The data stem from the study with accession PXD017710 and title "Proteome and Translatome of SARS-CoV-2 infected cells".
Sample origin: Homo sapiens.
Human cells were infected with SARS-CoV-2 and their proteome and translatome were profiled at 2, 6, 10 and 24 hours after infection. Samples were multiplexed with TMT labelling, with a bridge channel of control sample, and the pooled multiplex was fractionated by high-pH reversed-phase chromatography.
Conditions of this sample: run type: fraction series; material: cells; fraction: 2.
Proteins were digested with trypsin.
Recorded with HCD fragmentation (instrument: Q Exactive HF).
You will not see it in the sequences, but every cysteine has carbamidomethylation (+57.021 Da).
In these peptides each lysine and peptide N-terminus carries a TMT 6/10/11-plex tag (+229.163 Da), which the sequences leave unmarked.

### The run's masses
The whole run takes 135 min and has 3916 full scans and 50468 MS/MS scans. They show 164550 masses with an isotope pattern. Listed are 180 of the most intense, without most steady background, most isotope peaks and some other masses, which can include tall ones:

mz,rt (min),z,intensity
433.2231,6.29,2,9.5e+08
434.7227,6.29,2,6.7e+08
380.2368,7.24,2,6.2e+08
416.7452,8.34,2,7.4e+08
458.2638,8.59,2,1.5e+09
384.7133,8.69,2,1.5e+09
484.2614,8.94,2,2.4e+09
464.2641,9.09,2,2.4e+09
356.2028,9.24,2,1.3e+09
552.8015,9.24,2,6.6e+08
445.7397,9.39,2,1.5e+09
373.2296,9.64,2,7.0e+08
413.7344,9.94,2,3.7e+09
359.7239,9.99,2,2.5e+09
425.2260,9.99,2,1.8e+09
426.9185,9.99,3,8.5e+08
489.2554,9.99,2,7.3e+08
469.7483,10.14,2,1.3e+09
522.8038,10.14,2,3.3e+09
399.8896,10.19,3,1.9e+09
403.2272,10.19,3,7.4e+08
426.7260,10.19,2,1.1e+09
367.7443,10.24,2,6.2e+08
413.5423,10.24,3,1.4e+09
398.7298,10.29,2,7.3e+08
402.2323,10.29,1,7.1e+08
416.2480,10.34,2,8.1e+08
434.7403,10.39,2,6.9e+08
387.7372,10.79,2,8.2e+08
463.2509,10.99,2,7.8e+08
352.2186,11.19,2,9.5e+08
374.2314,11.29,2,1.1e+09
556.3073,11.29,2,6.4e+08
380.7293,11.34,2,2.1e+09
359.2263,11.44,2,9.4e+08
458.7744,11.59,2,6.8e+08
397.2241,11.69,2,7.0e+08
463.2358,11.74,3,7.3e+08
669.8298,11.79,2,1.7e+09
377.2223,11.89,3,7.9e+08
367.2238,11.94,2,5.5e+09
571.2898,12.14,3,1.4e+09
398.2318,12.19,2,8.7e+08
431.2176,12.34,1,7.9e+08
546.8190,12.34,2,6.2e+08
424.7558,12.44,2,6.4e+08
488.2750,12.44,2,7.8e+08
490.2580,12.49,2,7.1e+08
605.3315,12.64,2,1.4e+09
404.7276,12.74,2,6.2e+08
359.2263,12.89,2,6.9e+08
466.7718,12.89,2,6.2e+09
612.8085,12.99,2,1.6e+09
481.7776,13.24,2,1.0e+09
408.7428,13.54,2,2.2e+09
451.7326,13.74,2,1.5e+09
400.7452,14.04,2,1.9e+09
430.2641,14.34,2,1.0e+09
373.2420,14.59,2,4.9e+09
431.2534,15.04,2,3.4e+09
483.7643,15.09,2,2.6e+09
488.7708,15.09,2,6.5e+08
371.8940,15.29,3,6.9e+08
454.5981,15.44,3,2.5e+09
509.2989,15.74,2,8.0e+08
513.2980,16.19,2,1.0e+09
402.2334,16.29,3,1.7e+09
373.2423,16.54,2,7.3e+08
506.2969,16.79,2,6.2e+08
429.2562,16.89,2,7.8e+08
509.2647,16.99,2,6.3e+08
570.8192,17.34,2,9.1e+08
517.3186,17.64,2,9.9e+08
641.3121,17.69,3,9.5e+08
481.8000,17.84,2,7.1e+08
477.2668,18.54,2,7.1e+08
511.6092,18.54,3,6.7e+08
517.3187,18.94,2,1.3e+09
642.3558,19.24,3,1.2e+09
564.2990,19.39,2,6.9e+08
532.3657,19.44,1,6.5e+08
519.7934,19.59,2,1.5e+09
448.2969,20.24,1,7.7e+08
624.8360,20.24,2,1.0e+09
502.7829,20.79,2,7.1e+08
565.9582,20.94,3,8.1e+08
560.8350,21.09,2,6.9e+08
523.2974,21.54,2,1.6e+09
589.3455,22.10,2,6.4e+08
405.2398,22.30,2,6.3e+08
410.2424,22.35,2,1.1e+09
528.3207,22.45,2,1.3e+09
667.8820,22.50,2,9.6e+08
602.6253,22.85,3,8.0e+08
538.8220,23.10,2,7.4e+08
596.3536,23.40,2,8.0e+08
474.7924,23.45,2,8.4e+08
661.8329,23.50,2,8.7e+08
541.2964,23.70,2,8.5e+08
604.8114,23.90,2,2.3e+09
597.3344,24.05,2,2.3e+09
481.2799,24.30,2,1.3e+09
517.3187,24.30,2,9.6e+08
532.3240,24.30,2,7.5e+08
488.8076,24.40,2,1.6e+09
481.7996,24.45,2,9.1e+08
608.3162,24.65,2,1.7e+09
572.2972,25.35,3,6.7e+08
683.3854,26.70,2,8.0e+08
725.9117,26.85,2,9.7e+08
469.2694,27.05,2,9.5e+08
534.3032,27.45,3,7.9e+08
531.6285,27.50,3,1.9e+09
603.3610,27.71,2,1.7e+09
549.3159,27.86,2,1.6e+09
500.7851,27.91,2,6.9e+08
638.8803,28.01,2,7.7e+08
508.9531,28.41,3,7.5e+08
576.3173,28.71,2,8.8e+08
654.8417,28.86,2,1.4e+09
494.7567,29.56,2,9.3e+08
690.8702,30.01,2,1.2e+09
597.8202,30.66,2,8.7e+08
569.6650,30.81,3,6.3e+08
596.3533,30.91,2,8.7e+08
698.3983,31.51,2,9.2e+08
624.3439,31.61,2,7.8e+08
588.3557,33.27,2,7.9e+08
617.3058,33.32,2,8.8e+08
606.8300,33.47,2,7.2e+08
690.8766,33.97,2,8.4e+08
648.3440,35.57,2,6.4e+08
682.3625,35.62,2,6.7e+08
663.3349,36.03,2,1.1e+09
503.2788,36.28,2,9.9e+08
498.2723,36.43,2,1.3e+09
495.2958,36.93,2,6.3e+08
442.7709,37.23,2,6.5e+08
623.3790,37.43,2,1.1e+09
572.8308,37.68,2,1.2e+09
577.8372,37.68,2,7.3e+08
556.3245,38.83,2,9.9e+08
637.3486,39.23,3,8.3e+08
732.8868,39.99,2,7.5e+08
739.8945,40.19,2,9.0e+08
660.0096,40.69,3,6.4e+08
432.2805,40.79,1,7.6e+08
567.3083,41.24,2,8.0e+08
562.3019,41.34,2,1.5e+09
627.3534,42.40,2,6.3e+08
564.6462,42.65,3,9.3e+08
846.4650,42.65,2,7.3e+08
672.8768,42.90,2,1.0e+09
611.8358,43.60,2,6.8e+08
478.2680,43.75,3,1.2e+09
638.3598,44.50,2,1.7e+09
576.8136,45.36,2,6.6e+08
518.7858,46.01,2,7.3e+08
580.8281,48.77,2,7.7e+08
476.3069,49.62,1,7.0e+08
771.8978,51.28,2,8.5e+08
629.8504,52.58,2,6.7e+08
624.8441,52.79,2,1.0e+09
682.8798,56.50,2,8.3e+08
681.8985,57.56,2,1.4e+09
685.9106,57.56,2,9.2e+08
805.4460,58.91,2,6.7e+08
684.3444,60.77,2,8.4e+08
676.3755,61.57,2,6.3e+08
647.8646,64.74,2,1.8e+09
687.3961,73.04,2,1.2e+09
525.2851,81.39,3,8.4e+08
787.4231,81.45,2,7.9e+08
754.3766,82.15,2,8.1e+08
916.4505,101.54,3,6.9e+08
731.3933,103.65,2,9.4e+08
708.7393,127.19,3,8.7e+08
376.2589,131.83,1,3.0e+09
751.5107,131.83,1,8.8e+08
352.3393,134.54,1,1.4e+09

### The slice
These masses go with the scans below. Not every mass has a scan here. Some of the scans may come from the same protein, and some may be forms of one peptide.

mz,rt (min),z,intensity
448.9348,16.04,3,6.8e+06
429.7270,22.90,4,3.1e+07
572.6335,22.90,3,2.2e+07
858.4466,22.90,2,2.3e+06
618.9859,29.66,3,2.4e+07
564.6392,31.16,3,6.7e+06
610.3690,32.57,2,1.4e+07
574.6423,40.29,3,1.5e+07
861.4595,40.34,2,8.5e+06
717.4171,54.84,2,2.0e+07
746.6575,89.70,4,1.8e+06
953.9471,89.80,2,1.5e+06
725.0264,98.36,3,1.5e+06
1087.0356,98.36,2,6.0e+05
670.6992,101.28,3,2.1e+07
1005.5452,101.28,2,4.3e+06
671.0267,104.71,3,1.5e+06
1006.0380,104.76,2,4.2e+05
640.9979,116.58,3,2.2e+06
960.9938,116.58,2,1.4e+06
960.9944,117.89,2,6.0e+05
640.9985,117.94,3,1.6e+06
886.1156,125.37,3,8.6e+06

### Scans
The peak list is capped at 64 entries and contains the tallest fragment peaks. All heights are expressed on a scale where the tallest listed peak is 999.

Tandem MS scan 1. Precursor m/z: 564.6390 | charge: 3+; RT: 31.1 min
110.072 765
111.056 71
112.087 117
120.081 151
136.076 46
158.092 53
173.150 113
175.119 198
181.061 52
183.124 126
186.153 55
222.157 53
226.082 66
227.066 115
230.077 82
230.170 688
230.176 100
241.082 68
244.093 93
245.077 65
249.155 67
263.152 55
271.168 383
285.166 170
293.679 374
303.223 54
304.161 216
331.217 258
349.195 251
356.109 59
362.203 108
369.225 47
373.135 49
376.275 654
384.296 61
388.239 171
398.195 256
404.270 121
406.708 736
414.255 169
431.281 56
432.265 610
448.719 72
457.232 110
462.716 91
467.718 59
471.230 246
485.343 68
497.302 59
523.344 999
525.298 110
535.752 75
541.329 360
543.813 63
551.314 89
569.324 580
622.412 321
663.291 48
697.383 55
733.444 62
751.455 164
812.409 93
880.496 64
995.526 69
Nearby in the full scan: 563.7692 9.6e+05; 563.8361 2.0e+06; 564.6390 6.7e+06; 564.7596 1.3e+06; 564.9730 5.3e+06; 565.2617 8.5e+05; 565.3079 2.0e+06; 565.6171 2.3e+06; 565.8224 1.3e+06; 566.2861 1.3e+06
Matches:
1. TTHQDEEVFK | confident, 99%
Protein: Ubiquitin conjugation factor E4 B (UBE4B, O95155)
Ion assignments: 376.275: y1, 523.344: y2, 622.412: y3, 751.455: y4, 880.496: y5, 995.526: y6, 331.217: b1, 432.265: b2, 569.324: b3, 285.166: b3²⁺, 697.383: b4, 349.195: b4²⁺, 812.409: b5, 406.708: b5²⁺, 471.230: b6²⁺, 535.752: b7²⁺, 733.444: y4-H2O, 414.255: b2-H2O, 551.314: b3-H2O, 398.195: b5-NH3²⁺, 462.716: b6-NH3²⁺, 303.223: a1, 404.270: a2, 541.329: a3, 227.066: int(DE-H2O), 244.093: int(QD), 245.077: int(DE), 373.135: int(QDE), 110.072: immonium H, 120.081: immonium F, 230.170: intact tag

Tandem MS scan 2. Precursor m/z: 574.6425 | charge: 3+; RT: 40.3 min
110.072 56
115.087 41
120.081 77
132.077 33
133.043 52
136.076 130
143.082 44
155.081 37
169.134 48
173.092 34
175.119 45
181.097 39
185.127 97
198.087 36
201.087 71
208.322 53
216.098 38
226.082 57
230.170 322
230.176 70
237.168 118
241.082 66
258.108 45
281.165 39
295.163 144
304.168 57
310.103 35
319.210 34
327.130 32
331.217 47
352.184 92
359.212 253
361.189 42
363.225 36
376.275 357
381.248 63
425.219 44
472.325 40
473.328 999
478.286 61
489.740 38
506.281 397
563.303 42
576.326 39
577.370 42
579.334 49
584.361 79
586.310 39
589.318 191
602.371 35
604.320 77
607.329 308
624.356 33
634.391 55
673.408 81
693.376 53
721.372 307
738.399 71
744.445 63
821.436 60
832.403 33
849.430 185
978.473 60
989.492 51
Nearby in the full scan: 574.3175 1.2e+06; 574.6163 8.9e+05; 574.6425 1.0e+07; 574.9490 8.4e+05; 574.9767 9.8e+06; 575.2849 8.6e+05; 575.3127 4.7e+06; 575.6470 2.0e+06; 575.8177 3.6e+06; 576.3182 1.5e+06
Matches:
1. EFTNQEAAEPK | confident, 99%
Protein: Leucine-rich repeat flightless-interacting protein 1 (LRRFIP1, Q32MZ4)
Ion assignments: 376.275: y1, 473.328: y2, 237.168: y2²⁺, 602.371: y3, 673.408: y4, 744.445: y5, 359.212: b1, 506.281: b2, 607.329: b3, 721.372: b4, 849.430: b5, 978.473: b6, 584.361: y3-H2O, 589.318: b3-H2O, 832.403: b5-NH3, 331.217: a1, 478.286: a2, 579.334: a3, 693.376: a4, 821.436: a5, 115.087: int(AA-CO), 143.082: int(AA), 173.092: int(EA-CO), 198.087: int(TN-H2O), 201.087: int(EA), 216.098: int(TN), 258.108: int(QE), 120.081: immonium F, 230.170: intact tag

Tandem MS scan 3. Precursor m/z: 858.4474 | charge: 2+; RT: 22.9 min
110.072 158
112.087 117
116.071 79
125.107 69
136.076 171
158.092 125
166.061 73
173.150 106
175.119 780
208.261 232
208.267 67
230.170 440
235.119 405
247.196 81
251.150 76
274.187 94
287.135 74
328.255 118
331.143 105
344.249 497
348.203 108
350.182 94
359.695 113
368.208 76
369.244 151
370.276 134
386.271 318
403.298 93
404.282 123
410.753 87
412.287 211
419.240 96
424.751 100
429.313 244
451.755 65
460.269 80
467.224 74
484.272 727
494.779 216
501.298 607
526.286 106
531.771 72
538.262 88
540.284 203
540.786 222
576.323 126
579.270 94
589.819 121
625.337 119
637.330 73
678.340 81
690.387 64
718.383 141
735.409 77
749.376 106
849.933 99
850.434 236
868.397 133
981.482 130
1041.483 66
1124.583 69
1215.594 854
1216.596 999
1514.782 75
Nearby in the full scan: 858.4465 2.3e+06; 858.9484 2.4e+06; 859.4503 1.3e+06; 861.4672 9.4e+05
Matches:
1. RDPHLACVAYER | confident, 99%
Protein: Clathrin heavy chain 1 (CLTC, Q00610) (or a close relative)
Ion assignments: 175.119: y1, 467.224: y3, 538.262: y4, 637.330: y5, 868.397: y7, 981.482: y8, 1215.594: y10, 386.271: b1, 501.298: b2, 735.409: b4, 460.269: b6²⁺, 540.284: b7²⁺, 589.819: b8²⁺, 625.337: b9²⁺, 158.092: y1-NH3, 287.135: y2-NH3, 484.272: b2-NH3, 718.383: b4-NH3, 451.755: b6-NH3²⁺, 531.771: b7-NH3²⁺, 849.933: p-NH3²⁺, 235.119: int(PH), 251.150: int(HL), 331.143: int(ACV), 348.203: int(PHL), 419.240: int(PHLA), 579.270: int(PHLAC), 678.340: int(PHLACV), 110.072: immonium H, 112.087: immonium R-NH3, 136.076: immonium Y, 230.170: intact tag, 540.786: b7²⁺ iso1, 1216.596: y10 iso1

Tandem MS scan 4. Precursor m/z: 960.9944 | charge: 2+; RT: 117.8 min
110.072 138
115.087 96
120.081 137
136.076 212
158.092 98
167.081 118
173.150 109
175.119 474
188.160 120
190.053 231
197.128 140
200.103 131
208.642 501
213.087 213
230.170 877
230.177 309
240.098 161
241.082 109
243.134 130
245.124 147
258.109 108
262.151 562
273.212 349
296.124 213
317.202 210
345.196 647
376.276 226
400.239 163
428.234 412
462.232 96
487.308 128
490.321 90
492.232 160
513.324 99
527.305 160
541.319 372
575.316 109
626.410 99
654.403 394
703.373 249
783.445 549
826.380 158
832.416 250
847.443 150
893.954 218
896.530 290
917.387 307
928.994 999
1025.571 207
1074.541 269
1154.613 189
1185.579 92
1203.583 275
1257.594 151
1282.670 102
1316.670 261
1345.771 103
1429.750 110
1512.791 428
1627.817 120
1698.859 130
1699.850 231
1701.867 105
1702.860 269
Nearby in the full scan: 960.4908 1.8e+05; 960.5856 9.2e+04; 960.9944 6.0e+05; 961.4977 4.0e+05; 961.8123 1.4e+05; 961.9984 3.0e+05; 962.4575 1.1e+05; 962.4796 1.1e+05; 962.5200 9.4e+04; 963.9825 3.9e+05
Matches:
1. DM(+15.99)LLELEEQLAESR | confident, 99%
Protein: Leucine-rich repeat flightless-interacting protein 1 (LRRFIP1, Q32MZ4)
Ion assignments: 175.119: y1, 262.151: y2, 462.232: y4, 575.316: y5, 703.373: y6, 832.416: y7, 1074.541: y9, 1203.583: y10, 1316.670: y11, 1429.750: y12, 345.196: b1, 492.232: b2, 847.443: b5, 158.092: y1-NH3, 245.124: y2-NH3, 1185.579: y10-H2O, 428.234: b2-CH4SO, 541.319: b3-CH4SO, 654.403: b4-CH4SO, 783.445: b5-CH4SO, 896.530: b6-CH4SO, 1025.571: b7-CH4SO, 1154.613: b8-CH4SO, 1282.670: b9-CH4SO, 1512.791: b11-H2O, 317.202: a1, 928.994: p-CH4SO²⁺, 230.170: intact tag

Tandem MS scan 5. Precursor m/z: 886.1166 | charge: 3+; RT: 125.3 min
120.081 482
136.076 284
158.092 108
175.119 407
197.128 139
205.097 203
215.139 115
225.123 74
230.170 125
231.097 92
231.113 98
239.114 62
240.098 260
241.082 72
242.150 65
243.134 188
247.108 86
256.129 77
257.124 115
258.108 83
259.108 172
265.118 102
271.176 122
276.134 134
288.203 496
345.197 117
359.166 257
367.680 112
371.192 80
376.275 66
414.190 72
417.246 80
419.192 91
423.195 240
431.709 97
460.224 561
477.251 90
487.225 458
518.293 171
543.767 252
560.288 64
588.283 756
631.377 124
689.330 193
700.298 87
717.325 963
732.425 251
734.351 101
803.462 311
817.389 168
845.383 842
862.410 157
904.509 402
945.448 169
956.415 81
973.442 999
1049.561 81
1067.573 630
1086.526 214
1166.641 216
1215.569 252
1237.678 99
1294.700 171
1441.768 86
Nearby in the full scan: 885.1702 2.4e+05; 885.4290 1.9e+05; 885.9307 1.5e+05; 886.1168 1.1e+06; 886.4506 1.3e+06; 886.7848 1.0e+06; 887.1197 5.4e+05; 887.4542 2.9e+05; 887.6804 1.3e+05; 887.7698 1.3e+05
Matches:
1. DDQEQQLEFGAVYTATITEIR | confident, 99%
Protein: Polyribonucleotide nucleotidyltransferase 1, mitochondrial (PNPT1, Q8TCS8)
Ion assignments: 175.119: y1, 288.203: y2, 417.246: y3, 518.293: y4, 631.377: y5, 732.425: y6, 803.462: y7, 904.509: y8, 1067.573: y9, 1166.641: y10, 1237.678: y11, 1294.700: y12, 1441.768: y13, 345.197: b1, 460.224: b2, 588.283: b3, 717.325: b4, 845.383: b5, 973.442: b6, 1086.526: b7, 1215.569: b8, 158.092: y1-NH3, 271.176: y2-NH3, 1049.561: y9-H2O, 700.298: b4-NH3, 956.415: b6-NH3, 560.288: a3, 689.330: a4, 817.389: a5, 945.448: a6, 197.128: int(TI-H2O), 205.097: int(FG), 215.139: int(TI), 225.123: int(LE-H2O), 231.097: int(TE), 240.098: int(QE-H2O), 242.150: int(QL), 243.134: int(LE), 247.108: int(YT-H2O), 257.124: int(QQ), 258.108: int(QE), 265.118: int(YT), 276.134: int(FGA), 371.192: int(QLE), 120.081: immonium F, 136.076: immonium Y, 230.170: intact tag

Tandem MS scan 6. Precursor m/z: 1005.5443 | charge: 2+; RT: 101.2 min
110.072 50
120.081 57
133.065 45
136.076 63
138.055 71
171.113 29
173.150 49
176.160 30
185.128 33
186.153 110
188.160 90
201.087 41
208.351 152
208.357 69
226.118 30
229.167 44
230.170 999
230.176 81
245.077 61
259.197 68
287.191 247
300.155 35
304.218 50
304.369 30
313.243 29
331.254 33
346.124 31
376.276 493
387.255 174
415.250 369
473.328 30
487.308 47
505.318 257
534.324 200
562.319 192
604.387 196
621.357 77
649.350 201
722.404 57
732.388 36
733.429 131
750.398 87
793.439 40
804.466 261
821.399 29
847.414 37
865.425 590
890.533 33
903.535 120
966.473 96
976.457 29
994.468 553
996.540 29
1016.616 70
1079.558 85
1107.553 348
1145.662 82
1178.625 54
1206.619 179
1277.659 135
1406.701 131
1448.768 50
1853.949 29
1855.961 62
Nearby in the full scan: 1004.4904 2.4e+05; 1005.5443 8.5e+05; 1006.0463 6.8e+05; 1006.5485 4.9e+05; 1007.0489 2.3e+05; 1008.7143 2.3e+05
Matches:
1. GQFSTDELVAEVEK | confident, 99%
Protein: Clathrin heavy chain 1 (CLTC, Q00610) (or a close relative)
Ion assignments: 376.276: y1, 505.318: y2, 604.387: y3, 733.429: y4, 804.466: y5, 903.535: y6, 1016.616: y7, 1145.662: y8, 1448.768: y11, 287.191: b1, 415.250: b2, 562.319: b3, 649.350: b4, 750.398: b5, 865.425: b6, 994.468: b7, 1107.553: b8, 1206.619: b9, 1277.659: b10, 1406.701: b11, 487.308: y2-H2O, 732.388: b5-H2O, 847.414: b6-H2O, 976.457: b7-H2O, 259.197: a1, 387.255: a2, 534.324: a3, 621.357: a4, 722.404: a5, 966.473: a7, 1079.558: a8, 1178.625: a9, 996.540: p-H2O²⁺, 171.113: int(VA), 201.087: int(AE), 245.077: int(DE), 300.155: int(VAE), 346.124: int(TDE), 120.081: immonium F, 230.170: intact tag

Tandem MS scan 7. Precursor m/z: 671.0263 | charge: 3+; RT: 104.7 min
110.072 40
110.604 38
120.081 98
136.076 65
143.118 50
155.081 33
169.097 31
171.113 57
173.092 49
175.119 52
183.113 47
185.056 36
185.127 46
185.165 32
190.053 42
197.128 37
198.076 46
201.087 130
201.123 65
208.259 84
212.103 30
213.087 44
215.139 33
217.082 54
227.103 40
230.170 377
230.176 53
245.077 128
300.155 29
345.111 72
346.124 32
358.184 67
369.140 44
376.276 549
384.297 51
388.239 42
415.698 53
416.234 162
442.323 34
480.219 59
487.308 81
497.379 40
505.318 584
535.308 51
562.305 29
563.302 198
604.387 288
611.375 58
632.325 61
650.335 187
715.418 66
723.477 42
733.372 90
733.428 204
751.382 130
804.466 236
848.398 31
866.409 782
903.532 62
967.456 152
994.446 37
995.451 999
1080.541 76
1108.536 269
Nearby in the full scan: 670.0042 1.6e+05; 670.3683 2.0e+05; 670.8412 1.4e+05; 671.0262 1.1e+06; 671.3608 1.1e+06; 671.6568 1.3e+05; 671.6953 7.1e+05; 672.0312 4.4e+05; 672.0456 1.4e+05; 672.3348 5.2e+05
Compared with scan 6, this peptide measures about 0.98 Da heavier. Shared peaks include that scan's y1, y2, y3, y4, y5 and y6. Shifted by that mass: that scan's b2 to 416.234, b3 to 563.302, b4 to 650.335, b5 to 751.382, b6 to 866.409.
Matches:
1. GQ(+0.98)FSTDELVAEVEK | confident, 98%
Protein: Clathrin heavy chain 1 (CLTC, Q00610) (or a close relative)
Ion assignments: 376.276: y1, 505.318: y2, 604.387: y3, 733.428: y4, 804.466: y5, 903.532: y6, 416.234: b2, 563.302: b3, 650.335: b4, 751.382: b5, 866.409: b6, 995.451: b7, 1108.536: b8, 487.308: y2-H2O, 715.418: y4-H2O, 632.325: b4-H2O, 733.372: b5-H2O, 848.398: b6-H2O, 388.239: a2, 535.308: a3, 967.456: a7, 1080.541: a8, 143.118: int(VA-CO), 171.113: int(VA), 173.092: int(AE-CO), 201.087: int(AE), 217.082: int(TD), 245.077: int(DE), 300.155: int(VAE), 346.124: int(TDE), 120.081: immonium F, 230.170: intact tag

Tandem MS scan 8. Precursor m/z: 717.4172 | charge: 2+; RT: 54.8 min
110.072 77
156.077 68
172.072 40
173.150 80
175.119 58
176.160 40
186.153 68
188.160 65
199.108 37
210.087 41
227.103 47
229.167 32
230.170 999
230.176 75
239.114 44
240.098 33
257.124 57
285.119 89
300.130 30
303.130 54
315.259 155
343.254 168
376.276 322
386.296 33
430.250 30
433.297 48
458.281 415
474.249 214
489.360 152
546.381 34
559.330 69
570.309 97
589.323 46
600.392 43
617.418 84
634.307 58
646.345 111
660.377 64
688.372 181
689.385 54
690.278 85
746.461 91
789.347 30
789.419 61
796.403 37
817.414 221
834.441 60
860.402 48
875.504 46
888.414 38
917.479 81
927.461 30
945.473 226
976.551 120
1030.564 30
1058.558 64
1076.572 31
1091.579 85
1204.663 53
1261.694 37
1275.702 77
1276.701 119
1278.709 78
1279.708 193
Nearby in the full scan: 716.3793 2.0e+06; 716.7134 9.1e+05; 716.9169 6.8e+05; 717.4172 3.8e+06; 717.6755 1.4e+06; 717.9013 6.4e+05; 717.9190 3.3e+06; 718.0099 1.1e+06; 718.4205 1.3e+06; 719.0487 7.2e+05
Matches:
1. LDTEEQLK | confident, 99%
Protein: Polyribonucleotide nucleotidyltransferase 1, mitochondrial (PNPT1, Q8TCS8)
Ion assignments: 376.276: y1, 489.360: y2, 617.418: y3, 746.461: y4, 875.504: y5, 976.551: y6, 1091.579: y7, 343.254: b1, 458.281: b2, 559.330: b3, 688.372: b4, 817.414: b5, 945.473: b6, 1058.558: b7, 600.392: y3-NH3, 927.461: b6-H2O, 315.259: a1, 660.377: a4, 789.419: a5, 917.479: a6, 1030.564: a7, 230.170: intact tag

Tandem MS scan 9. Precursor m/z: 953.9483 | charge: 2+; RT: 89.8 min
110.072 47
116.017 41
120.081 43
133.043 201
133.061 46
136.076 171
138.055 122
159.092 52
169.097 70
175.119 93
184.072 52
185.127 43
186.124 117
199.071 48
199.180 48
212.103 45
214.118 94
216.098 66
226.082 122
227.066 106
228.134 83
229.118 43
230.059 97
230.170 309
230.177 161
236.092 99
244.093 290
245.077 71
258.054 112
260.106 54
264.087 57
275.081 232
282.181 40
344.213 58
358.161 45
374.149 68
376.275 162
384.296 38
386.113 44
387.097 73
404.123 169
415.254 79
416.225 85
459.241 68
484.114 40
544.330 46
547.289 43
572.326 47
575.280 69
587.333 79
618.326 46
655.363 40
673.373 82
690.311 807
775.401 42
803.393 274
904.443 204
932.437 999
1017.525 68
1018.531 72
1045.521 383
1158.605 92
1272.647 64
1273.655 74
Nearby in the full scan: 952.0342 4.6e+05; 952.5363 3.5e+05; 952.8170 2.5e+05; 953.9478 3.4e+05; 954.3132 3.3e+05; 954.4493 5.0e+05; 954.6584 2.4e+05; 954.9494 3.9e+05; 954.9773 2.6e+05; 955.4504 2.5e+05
Matches:
1. GQCDLELINVCNEN | confident, 99%
Protein: Clathrin heavy chain 1 (CLTC, Q00610)
Ion assignments: 133.061: y1, 415.254: b2, 575.280: b3, 690.311: b4, 803.393: b5, 932.437: b6, 1045.521: b7, 1158.605: b8, 1272.647: b9, 244.093: y2-H2O, 245.077: y2-NH3, 547.289: a3, 775.401: a5, 904.443: a6, 1017.525: a7, 186.124: int(NV-CO), 214.118: int(NV), 228.134: int(IN), 229.118: int(DL), 260.106: int(VC), 275.081: int(CN), 358.161: int(DLE), 374.149: int(NVC), 404.123: int(QCD), 133.043: immonium C(cam), 230.170: intact tag, 1018.531: a7 iso1, 1273.655: b9 iso1

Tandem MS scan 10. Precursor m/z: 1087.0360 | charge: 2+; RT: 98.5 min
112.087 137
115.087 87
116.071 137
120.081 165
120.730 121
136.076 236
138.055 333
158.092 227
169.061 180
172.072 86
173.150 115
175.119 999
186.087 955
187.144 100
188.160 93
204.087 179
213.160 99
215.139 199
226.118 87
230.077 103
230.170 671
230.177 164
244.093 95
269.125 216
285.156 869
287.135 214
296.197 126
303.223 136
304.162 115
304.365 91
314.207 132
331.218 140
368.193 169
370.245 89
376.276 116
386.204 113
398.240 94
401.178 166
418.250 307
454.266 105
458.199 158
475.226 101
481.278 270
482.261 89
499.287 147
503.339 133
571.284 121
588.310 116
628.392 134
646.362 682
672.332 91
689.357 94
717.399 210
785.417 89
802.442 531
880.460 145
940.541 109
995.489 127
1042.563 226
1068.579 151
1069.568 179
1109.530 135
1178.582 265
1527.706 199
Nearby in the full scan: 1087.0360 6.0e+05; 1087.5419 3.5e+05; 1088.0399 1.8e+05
Matches:
1. TSIDAYDNFDNISLAQ(+0.98)R | probable, 95%
Protein: Clathrin heavy chain 1 (CLTC, Q00610)
Ion assignments: 175.119: y1, 304.162: y2, 802.442: y7, 1178.582: y10, 1527.706: y13, 331.218: b1, 418.250: b2, 646.362: b4, 717.399: b5, 880.460: b6, 995.489: b7, 1109.530: b8, 158.092: y1-NH3, 287.135: y2-NH3, 785.417: y7-NH3, 303.223: a1, 503.339: a3, 296.197: int(ISL-H2O), 314.207: int(ISL), 112.087: immonium R-NH3, 120.081: immonium F, 136.076: immonium Y, 230.170: intact tag

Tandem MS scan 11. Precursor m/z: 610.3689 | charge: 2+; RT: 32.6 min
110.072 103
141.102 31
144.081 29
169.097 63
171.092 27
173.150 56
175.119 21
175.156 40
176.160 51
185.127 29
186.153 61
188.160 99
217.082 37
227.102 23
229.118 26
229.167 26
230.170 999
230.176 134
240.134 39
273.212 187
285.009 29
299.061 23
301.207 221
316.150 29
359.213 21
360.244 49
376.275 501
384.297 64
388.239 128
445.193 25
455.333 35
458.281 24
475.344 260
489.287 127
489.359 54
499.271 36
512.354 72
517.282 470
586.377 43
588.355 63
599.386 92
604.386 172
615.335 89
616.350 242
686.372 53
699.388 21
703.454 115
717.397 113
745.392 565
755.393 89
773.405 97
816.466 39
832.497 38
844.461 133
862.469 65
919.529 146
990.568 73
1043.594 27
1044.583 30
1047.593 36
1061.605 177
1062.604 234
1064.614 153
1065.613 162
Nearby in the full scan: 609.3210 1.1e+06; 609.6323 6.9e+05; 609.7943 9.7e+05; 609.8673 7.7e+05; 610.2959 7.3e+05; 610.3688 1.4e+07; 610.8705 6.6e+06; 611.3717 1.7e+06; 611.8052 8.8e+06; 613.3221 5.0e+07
Matches:
1. ASEVEVK | confident, 99%
Protein: Leucine-rich repeat flightless-interacting protein 1 (LRRFIP1, Q32MZ4)
Ion assignments: 376.275: y1, 475.344: y2, 604.386: y3, 703.454: y4, 832.497: y5, 919.529: y6, 301.207: b1, 388.239: b2, 517.282: b3, 616.350: b4, 745.392: b5, 844.461: b6, 586.377: y3-H2O, 499.271: b3-H2O, 273.212: a1, 360.244: a2, 489.287: a3, 588.355: a4, 717.397: a5, 816.466: a6, 217.082: int(SE), 229.118: int(EV), 316.150: int(SEV), 445.193: int(SEVE), 230.170: intact tag

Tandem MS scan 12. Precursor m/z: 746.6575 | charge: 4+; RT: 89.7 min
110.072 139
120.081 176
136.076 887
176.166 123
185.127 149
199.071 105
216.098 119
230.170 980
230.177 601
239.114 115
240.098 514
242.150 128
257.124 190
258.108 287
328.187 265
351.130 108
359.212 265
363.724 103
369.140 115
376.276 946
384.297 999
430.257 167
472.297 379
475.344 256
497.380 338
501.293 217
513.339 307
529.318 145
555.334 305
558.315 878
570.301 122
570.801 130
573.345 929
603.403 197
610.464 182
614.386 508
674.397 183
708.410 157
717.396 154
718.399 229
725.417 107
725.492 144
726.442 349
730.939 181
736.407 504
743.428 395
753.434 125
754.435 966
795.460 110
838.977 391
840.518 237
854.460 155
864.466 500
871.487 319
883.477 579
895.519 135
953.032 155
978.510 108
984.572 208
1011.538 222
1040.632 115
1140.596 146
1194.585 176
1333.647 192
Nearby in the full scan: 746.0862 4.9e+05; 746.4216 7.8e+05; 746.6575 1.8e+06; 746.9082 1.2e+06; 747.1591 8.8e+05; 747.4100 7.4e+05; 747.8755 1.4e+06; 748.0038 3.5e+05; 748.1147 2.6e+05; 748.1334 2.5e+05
Matches:
1. ELTYQNTDLSEIKEEEQVK | confident, 99%
Protein: Leucine-rich repeat flightless-interacting protein 1 (LRRFIP1, Q32MZ4)
Ion assignments: 376.276: y1, 475.344: y2, 603.403: y3, 674.397: y7²⁺, 730.939: y8²⁺, 795.460: y9²⁺, 838.977: y10²⁺, 895.519: y11²⁺, 953.032: y12²⁺, 359.212: b1, 472.297: b2, 573.345: b3, 736.407: b4, 864.466: b5, 978.510: b6, 1194.585: b8, 555.334: b3-H2O, 718.399: b4-H2O, 708.410: a4, 136.076: immonium Y, 230.170: intact tag

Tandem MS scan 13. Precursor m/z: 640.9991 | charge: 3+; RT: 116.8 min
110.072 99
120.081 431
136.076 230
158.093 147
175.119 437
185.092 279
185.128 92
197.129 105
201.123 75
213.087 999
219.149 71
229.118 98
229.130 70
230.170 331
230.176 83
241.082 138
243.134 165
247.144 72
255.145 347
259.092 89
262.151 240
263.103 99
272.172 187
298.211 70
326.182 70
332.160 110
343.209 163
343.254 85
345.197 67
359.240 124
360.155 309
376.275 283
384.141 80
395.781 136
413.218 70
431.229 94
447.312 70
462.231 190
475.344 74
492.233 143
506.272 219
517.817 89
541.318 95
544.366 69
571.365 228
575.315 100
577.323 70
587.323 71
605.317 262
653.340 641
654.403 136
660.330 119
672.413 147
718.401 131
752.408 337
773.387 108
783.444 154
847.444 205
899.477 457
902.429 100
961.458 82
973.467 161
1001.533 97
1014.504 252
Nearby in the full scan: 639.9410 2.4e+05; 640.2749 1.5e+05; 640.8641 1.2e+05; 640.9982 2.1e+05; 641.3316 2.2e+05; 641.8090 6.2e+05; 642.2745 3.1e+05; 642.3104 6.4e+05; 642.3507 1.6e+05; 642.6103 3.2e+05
The same neutral mass as scan 4, in a different charge state. Shared peaks include scan 4's b1, b2, b5, y1, y2, y4 and y5.
Matches:
1. DM(+15.99)LLELEEQLAESR | confident, 99%
Protein: Leucine-rich repeat flightless-interacting protein 1 (LRRFIP1, Q32MZ4)
Ion assignments: 175.119: y1, 262.151: y2, 462.231: y4, 575.315: y5, 961.458: y8, 345.197: b1, 492.233: b2, 605.317: b3, 718.401: b4, 847.444: b5, 158.093: y1-NH3, 541.318: b3-CH4SO, 654.403: b4-CH4SO, 783.444: b5-CH4SO, 577.323: a3, 230.170: intact tag

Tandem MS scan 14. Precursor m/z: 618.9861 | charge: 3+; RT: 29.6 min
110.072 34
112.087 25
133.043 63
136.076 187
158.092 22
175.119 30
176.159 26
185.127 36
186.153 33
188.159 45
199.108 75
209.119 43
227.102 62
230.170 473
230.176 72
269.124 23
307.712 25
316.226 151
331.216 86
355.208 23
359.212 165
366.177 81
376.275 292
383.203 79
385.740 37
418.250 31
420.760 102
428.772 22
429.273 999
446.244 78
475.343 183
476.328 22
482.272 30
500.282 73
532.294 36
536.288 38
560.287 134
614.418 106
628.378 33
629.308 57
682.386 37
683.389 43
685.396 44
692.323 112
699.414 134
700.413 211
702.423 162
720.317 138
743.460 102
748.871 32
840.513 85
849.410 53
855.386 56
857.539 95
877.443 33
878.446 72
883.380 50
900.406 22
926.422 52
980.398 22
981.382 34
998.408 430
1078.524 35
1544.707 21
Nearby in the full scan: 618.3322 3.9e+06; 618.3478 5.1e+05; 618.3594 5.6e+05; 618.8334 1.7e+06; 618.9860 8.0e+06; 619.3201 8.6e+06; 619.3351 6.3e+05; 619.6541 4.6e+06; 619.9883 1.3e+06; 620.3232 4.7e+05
Matches:
1. ESNCYDPERVK | confident, 99%
Protein: Clathrin heavy chain 1 (CLTC, Q00610)
Ion assignments: 376.275: y1, 475.343: y2, 316.226: y3²⁺, 857.539: y5, 429.273: y5²⁺, 748.871: y10²⁺, 359.212: b1, 446.244: b2, 560.287: b3, 720.317: b4, 883.380: b5, 998.408: b6, 614.418: y3-NH3, 307.712: y3-NH3²⁺, 743.460: y4-NH3, 840.513: y5-NH3, 420.760: y5-NH3²⁺, 980.398: b6-H2O, 981.382: b6-NH3, 331.216: a1, 418.250: a2, 532.294: a3, 692.323: a4, 855.386: a5, 199.108: int(PE-CO), 227.102: int(PE), 383.203: int(PER), 482.272: int(PERV), 112.087: immonium R-NH3, 133.043: immonium C(cam), 136.076: immonium Y, 230.170: intact tag

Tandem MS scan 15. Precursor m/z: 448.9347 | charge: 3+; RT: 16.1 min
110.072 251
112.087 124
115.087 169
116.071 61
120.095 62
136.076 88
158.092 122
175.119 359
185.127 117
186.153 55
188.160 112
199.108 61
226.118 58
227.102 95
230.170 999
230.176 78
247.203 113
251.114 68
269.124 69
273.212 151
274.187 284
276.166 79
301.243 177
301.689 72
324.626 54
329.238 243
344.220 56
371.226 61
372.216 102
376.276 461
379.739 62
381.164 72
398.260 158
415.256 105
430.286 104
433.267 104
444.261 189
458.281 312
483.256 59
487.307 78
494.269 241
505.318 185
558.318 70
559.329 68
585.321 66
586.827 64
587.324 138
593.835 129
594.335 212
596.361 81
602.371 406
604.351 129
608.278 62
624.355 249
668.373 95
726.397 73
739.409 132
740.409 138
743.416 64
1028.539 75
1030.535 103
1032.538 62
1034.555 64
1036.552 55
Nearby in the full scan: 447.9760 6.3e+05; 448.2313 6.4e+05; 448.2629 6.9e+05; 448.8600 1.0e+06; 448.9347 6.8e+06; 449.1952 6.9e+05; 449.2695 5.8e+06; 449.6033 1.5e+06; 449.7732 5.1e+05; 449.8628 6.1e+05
Matches:
1. VEERPEK | confident, 99%
Protein: Leucine-rich repeat flightless-interacting protein 1 (LRRFIP1, Q32MZ4)
Ion assignments: 376.276: y1, 505.318: y2, 602.371: y3, 301.689: y3²⁺, 379.739: y4²⁺, 444.261: y5²⁺, 329.238: b1, 458.281: b2, 587.324: b3, 372.216: b4²⁺, 487.307: y2-H2O, 371.226: y4-NH3²⁺, 726.397: b4-NH3, 301.243: a1, 430.286: a2, 559.329: a3, 112.087: immonium R-NH3, 230.170: intact tag

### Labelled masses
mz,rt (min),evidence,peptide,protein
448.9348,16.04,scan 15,VEERPEK,LRRFIP1
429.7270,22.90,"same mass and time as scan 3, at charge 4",RDPHLACVAYER,CLTC (or a close relative)
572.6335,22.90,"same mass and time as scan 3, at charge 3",RDPHLACVAYER,CLTC (or a close relative)
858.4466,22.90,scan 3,RDPHLACVAYER,CLTC (or a close relative)
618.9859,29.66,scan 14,ESNCYDPERVK,CLTC
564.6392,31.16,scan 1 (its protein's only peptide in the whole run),TTHQDEEVFK,UBE4B (rests on one peptide)
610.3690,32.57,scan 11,ASEVEVK,LRRFIP1
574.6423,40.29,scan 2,EFTNQEAAEPK,LRRFIP1
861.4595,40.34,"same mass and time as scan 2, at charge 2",EFTNQEAAEPK,LRRFIP1
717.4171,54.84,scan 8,LDTEEQLK,PNPT1
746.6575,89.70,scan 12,ELTYQNTDLSEIKEEEQVK,LRRFIP1
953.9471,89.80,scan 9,GQCDLELINVCNEN,CLTC
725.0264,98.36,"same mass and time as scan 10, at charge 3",TSIDAYDNFDNISLAQ(+0.98)R,CLTC
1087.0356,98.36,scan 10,TSIDAYDNFDNISLAQ(+0.98)R,CLTC
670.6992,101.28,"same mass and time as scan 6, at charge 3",GQFSTDELVAEVEK,CLTC (or a close relative)
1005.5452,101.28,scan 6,GQFSTDELVAEVEK,CLTC (or a close relative)
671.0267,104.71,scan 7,GQ(+0.98)FSTDELVAEVEK,CLTC (or a close relative)
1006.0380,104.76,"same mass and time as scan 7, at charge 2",GQ(+0.98)FSTDELVAEVEK,CLTC (or a close relative)
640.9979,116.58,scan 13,DM(+15.99)LLELEEQLAESR,LRRFIP1
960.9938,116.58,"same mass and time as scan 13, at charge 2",DM(+15.99)LLELEEQLAESR,LRRFIP1
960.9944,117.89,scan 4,DM(+15.99)LLELEEQLAESR,LRRFIP1
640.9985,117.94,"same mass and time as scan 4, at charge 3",DM(+15.99)LLELEEQLAESR,LRRFIP1
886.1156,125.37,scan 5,DDQEQQLEFGAVYTATITEIR,PNPT1

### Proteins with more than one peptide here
- Scans 2, 4, 11, 12, 13 and 15: 5 peptides of Leucine-rich repeat flightless-interacting protein 1 (LRRFIP1, Q32MZ4). These scans cover residues 84-90, 197-210, 299-305, 475-485 and 594-612 of its 808 residues.
- Scans 3, 6, 7, 9, 10 and 14: 5 peptides of Clathrin heavy chain 1 (CLTC, Q00610). These scans cover residues 750-760, 838-851, 912-937 and 1482-1498 of its 1675 residues. 2 of the peptides could also come from a close relative.
- Scans 5 and 8: 2 peptides of Polyribonucleotide nucleotidyltransferase 1, mitochondrial (PNPT1, Q8TCS8). These scans cover residues 318-325 and 670-690 of its 783 residues.